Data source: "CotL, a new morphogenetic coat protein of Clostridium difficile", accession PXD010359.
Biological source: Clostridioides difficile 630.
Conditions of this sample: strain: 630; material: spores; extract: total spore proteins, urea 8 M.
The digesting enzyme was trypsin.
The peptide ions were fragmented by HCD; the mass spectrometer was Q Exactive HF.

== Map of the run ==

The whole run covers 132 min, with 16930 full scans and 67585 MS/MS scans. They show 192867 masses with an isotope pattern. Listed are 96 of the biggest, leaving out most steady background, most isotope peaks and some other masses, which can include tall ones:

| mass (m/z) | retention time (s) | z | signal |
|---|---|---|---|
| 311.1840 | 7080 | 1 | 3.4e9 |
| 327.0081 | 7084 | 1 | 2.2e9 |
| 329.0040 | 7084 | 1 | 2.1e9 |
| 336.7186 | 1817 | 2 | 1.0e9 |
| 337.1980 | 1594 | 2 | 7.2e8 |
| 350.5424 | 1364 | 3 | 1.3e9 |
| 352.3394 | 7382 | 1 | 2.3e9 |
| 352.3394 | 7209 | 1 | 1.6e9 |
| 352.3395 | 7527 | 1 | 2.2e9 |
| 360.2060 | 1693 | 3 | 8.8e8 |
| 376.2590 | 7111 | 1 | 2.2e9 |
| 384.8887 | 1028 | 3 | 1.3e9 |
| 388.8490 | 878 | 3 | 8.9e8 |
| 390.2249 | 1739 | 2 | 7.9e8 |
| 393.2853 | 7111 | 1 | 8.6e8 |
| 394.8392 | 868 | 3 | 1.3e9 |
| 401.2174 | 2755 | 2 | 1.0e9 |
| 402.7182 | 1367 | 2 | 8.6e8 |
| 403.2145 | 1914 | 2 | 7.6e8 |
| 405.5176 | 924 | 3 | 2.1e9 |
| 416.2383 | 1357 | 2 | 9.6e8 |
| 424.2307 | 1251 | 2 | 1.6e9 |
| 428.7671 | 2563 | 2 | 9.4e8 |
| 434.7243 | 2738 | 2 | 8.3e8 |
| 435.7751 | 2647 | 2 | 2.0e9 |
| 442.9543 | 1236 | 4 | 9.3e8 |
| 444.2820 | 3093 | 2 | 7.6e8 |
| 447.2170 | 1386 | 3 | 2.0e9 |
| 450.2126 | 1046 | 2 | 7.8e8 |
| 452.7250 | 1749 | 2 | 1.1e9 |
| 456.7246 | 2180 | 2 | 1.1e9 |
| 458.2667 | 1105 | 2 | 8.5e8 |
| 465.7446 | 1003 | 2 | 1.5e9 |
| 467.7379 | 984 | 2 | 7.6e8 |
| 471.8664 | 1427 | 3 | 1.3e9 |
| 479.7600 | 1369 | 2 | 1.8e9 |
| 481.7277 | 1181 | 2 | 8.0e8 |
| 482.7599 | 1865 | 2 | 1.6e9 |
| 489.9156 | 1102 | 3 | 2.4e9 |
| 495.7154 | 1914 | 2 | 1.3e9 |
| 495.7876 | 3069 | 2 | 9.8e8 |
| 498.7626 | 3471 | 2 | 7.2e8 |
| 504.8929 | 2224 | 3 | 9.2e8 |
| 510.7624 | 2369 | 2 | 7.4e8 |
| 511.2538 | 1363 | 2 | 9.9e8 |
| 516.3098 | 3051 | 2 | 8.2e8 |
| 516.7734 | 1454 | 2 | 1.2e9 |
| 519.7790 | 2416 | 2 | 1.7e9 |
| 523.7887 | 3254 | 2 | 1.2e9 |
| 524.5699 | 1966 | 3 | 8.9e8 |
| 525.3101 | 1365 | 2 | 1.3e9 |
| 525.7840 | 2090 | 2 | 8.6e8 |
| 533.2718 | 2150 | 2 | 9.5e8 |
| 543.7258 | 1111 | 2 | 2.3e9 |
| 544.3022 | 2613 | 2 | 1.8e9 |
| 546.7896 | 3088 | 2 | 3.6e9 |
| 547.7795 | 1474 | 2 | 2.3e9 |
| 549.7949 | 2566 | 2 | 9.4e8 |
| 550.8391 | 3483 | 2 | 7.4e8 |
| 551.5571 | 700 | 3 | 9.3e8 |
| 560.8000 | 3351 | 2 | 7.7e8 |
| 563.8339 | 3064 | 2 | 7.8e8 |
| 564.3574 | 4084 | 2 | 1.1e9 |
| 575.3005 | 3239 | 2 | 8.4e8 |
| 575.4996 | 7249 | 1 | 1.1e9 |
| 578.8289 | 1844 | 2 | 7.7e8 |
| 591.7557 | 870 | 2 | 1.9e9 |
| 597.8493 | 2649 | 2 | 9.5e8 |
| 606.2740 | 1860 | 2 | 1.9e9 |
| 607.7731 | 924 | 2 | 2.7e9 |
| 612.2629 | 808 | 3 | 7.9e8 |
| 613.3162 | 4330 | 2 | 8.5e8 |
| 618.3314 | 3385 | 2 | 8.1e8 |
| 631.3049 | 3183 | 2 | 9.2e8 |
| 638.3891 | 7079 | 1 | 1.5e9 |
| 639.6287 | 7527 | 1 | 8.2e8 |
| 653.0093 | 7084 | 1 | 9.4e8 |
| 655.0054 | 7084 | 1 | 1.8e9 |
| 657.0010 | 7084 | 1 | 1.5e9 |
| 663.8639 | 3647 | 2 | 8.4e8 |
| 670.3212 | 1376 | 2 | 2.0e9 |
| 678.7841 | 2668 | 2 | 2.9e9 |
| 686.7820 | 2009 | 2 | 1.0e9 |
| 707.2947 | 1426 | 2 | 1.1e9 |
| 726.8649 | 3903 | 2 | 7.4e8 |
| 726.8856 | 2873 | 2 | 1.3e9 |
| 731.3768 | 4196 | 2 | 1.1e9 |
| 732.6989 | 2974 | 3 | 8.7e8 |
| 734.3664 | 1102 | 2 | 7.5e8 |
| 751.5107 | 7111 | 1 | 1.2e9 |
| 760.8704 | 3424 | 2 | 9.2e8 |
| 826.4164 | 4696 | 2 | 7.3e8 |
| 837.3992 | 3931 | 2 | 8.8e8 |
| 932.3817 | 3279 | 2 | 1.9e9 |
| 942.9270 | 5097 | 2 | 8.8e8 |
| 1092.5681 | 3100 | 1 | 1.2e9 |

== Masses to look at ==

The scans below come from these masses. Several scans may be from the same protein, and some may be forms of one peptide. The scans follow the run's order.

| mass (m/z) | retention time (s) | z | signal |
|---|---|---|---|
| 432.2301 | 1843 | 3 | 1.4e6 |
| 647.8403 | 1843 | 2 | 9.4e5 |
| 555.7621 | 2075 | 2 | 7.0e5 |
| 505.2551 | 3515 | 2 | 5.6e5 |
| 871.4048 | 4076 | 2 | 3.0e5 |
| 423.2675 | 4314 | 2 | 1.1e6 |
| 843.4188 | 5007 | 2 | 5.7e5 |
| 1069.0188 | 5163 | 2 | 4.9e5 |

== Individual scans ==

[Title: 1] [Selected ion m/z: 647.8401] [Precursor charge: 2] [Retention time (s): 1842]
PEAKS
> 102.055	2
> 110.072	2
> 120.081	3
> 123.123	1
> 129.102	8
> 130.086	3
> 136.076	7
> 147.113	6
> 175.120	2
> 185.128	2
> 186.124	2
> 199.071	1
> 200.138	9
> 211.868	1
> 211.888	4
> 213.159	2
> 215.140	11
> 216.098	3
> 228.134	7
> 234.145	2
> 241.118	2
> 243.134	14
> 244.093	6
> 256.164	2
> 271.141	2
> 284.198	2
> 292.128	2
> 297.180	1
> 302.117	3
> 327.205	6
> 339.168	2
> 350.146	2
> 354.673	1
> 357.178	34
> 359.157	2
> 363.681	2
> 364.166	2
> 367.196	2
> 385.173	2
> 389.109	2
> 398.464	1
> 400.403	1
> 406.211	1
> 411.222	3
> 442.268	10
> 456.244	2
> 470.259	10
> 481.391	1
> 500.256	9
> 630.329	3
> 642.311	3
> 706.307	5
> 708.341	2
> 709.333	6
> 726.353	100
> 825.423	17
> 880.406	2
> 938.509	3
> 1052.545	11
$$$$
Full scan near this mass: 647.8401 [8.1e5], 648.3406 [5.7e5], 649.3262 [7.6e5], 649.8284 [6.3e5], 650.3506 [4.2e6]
Annotation: y1 +R (175.12), y4 +HTS (500.26), y6 +PE (726.35), y6^2 (363.68), y7 +V (825.42), y8 +L (938.51), y9 +N (1052.55), b2 +IE (243.13), b3 +N (357.18), b4 +L (470.26), y6-H2O (708.34), y6-NH3 (709.33), y6-H2O^2 (354.67), b3-H2O (339.17), a2 (215.14), a4 (442.27), NL-CO internal (200.14), LV internal (213.16), EN-CO internal (216.10), NL internal (228.13), EN internal (244.09), NLV internal (327.21), ENLV internal (456.24), imm. E (102.06), imm. H (110.07)
Best match: IENLVPEHTSR
How sure: very high
Source protein: Cd(2+)-exporting ATPase (CD630_05910, Q189D2)

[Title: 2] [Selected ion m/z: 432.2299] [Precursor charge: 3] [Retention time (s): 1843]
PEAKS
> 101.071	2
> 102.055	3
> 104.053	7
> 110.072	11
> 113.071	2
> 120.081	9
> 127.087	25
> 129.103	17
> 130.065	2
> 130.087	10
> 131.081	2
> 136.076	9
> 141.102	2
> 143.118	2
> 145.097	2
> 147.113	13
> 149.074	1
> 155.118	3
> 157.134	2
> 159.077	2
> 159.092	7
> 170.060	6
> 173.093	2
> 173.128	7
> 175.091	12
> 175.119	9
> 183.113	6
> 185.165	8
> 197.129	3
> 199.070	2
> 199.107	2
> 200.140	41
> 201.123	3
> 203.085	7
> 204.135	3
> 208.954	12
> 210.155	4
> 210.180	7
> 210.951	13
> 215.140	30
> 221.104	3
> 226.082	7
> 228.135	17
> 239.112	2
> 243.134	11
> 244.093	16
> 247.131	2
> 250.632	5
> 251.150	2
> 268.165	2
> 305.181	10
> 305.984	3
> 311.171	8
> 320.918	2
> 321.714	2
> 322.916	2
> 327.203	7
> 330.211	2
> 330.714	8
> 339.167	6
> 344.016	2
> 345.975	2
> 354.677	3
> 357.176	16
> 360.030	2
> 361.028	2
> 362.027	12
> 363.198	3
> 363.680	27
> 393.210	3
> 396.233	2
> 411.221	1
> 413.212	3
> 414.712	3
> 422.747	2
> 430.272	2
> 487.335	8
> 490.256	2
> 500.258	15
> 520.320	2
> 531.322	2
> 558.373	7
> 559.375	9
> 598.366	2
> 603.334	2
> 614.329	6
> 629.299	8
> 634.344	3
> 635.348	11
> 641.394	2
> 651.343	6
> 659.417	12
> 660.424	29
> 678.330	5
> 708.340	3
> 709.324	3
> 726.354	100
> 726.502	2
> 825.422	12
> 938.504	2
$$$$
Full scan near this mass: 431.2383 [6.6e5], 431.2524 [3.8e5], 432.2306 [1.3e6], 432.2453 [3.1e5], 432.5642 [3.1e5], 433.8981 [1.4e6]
The same neutral mass as scan 1, at another charge and at about the same time. Recurring here: that scan's b2, b3, y1, y4, y6, y6^2, y7 and y8.
Annotation: y1 +R (175.12), y3 +TS (363.20), y4 +H (500.26), y4^2 (250.63), y5 +E (629.30), y6 +P (726.35), y6^2 (363.68), y7 +V (825.42), y7^2 (413.21), y8 +L (938.50), b2 +IE (243.13), b3 +N (357.18), y6-H2O (708.34), y6-NH3 (709.32), y6-H2O^2 (354.68), b3-H2O (339.17), a2 (215.14), NLV internal (327.20), imm. E (102.06), imm. H (110.07)
Best match: IENLVPEHTSR
How sure: very high
Source protein: Cd(2+)-exporting ATPase (CD630_05910, Q189D2)

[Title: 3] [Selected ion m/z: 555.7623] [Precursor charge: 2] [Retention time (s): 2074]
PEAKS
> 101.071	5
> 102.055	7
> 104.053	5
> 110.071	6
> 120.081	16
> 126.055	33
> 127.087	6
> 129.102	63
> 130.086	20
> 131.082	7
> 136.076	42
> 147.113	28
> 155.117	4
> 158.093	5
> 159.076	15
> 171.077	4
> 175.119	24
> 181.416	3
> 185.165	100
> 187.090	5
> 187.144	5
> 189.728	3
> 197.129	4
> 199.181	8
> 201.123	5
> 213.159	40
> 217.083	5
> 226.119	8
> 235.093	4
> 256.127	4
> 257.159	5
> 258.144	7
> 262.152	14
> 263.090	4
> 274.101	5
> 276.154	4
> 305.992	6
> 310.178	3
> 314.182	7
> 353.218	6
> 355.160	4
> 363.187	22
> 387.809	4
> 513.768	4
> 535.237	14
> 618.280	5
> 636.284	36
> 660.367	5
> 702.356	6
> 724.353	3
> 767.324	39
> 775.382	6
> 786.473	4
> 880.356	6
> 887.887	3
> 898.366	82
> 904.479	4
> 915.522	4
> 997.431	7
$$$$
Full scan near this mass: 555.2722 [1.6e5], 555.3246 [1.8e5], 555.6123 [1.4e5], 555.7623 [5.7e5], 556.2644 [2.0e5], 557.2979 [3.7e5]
Annotation: y1 +K (147.11), y2 +E (276.15), y3 +S (363.19), y5 +GD (535.24), y6 +T (636.28), y7 +M (767.32), y8 +M (898.37), y9 +V (997.43), b2 +IV (213.16), y1-H2O (129.10), y1-NH3 (130.09), y2-H2O (258.14), y8-H2O (880.36), a2 (185.17), TG-CO internal (131.08), TG internal (159.08), SE internal (217.08), MM-CO internal (235.09), MM internal (263.09), TGD internal (274.10), imm. E (102.06), imm. M (104.05)
Best match: IVMMTGDSEK
How sure: very high
Source protein: Cd(2+)-exporting ATPase (CD630_05910, Q189D2)

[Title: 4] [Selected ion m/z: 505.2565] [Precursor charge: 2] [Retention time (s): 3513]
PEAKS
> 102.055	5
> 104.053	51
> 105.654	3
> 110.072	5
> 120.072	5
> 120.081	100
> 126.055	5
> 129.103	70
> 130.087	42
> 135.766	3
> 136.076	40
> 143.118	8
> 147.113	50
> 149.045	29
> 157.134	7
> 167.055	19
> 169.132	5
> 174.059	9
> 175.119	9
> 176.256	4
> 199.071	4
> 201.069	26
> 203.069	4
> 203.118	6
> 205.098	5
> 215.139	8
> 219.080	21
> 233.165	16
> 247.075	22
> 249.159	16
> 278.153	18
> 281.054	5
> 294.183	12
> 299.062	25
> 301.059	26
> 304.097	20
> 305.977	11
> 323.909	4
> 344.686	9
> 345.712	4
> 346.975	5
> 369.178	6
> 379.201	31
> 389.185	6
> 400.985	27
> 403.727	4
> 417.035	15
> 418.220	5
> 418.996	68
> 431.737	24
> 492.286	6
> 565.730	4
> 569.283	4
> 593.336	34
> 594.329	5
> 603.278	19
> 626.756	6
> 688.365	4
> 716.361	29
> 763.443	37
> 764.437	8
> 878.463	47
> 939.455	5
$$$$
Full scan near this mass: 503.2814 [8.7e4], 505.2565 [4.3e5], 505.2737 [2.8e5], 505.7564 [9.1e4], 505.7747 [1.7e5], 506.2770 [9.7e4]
Annotation: y1 +K (147.11), y2 +M (278.15), y3 +T (379.20), y4 +L (492.29), y5 +T (593.34), y7 +GI (763.44), y8 +D (878.46), b2 +MD (247.08), b3 +G (304.10), y1-H2O (129.10), y1-NH3 (130.09), a2 (219.08), imm. M (104.05)
Best match: MDGITLTMK
How sure: very high
Source protein: Stage 0 sporulation protein A homolog (CD630_25710, Q182R0)

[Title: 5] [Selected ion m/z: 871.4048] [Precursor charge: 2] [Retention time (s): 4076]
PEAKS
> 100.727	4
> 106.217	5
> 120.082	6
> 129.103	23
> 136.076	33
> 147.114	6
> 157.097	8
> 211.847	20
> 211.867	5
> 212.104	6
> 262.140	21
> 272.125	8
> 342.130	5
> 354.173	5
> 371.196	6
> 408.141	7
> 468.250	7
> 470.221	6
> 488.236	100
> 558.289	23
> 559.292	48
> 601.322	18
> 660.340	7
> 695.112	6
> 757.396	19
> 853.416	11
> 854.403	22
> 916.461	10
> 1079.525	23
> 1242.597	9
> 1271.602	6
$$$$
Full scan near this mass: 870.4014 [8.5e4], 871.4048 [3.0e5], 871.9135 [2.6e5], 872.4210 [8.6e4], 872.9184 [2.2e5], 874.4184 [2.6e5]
Annotation: y1 +K (147.11), y2 +D (262.14), y4 +PE (488.24), y5 +L (601.32), y8 +SEV (916.46), y9 +Y (1079.53), y10 +Y (1242.60), b2 +VG (157.10), b4 +VD (371.20), y4-H2O (470.22), a2 (129.10), GVD internal (272.13), PED internal (342.13), DEY internal (408.14), imm. Y (136.08)
Best match: VGVDEYYSEVLPEDK
How sure: high
Source protein: Cd(2+)-exporting ATPase (CD630_05910, Q189D2)

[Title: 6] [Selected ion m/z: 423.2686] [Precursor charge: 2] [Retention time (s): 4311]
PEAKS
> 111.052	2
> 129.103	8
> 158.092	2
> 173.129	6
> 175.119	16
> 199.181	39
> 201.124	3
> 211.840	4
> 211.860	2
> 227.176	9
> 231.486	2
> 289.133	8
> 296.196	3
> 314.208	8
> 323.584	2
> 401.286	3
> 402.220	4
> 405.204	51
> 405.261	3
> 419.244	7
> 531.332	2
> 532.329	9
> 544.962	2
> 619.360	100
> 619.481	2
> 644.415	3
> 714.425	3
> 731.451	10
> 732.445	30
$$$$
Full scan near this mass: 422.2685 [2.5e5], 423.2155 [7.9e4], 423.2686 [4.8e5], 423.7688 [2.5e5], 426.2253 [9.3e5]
Annotation: y1 +R (175.12), y3 +LM (419.24), y4 +L (532.33), y5 +S (619.36), y6 +L (732.45), b2 +IL (227.18), b3 +S (314.21), y1-NH3 (158.09), y2-NH3 (289.13), y3-NH3 (402.22), b3-H2O (296.20), a2 (199.18), LS-CO internal (173.13), LS internal (201.12)
Best match: ILSLLMR
How sure: very high
Source protein: Stage 0 sporulation protein A homolog (CD630_25710, Q182R0)

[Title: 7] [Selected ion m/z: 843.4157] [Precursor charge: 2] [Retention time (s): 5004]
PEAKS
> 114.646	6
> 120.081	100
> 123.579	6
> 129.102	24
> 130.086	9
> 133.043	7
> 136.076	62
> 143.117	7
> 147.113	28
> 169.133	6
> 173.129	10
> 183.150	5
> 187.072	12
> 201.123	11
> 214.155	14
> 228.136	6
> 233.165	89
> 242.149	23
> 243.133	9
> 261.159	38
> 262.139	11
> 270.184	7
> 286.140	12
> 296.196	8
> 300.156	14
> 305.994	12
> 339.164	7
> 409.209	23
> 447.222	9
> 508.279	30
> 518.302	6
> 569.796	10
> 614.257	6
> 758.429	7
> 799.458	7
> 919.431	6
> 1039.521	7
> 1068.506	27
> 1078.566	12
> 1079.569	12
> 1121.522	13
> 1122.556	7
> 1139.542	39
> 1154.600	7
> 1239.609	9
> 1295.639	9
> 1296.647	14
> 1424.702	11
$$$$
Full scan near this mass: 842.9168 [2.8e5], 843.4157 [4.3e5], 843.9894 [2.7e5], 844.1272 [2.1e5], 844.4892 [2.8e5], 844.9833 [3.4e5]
Annotation: y1 +K (147.11), y2 +D (262.14), y3 +F (409.21), y4 +V (508.28), y9 (1068.51), y10 +A (1139.54), y12 +GV (1295.64), b2 +FL (261.16), b4 +EG (447.22), y1-H2O (129.10), y1-NH3 (130.09), y10-H2O (1121.52), a2 (233.17), EG internal (187.07), GVA internal (228.14), LE internal (243.13), EGV internal (286.14), LEG internal (300.16), imm. F (120.08), imm. C(cam) (133.04), y12 13C (1296.65)
Best match: FLEGVAC(cam)ADTIVFDK via the M+1 peak
How sure: very high
Source protein: Cd(2+)-exporting ATPase (CD630_05910, Q189D2)

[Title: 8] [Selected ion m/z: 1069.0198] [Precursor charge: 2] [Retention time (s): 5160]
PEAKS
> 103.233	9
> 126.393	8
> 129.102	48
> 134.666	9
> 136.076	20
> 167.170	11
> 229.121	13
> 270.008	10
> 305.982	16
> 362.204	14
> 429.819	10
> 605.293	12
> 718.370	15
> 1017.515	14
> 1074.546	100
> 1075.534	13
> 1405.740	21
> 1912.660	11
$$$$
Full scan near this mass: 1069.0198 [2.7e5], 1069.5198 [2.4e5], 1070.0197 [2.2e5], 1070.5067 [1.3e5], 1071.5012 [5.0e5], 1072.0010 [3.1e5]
Annotation: y3 +NTK (362.20), y5 +NE (605.29), y6 +L (718.37), y9 +GLE (1017.52), y10 +G (1074.55), y13 +FAI (1405.74), b2 +VE (229.12), y1-H2O (129.10)
Best match: VESDDSVFAIGGLELNENTK
How sure: high
Source protein: Stage 0 sporulation protein A homolog (CD630_25710, Q182R0)

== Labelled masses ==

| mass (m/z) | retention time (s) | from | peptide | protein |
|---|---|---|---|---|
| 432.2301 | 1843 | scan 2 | IENLVPEHTSR | Cd(2+)-exporting ATPase (Q189D2) |
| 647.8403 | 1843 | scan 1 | IENLVPEHTSR | Cd(2+)-exporting ATPase (Q189D2) |
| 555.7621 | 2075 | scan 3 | IVMMTGDSEK | Cd(2+)-exporting ATPase (Q189D2) |
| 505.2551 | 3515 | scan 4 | MDGITLTMK | Stage 0 sporulation protein A homolog (Q182R0) |
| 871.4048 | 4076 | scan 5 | VGVDEYYSEVLPEDK | Cd(2+)-exporting ATPase (Q189D2) |
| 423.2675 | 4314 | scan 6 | ILSLLMR | Stage 0 sporulation protein A homolog (Q182R0) |
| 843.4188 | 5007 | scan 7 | FLEGVAC(cam)ADTIVFDK via the M+1 peak | Cd(2+)-exporting ATPase (Q189D2) |
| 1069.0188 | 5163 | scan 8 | VESDDSVFAIGGLELNENTK | Stage 0 sporulation protein A homolog (Q182R0) |

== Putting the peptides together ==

- Scans 1, 2, 3, 5 and 7: 4 peptides of Cd(2+)-exporting ATPase (CD630_05910, Q189D2). These scans cover residues 77-87, 373-387, 537-546 and 555-569 of its 699 residues.
- Scans 4, 6 and 8: 3 peptides of Stage 0 sporulation protein A homolog (CD630_25710, Q182R0). These scans cover residues 60-68, 135-154 and 172-178 of its 238 residues.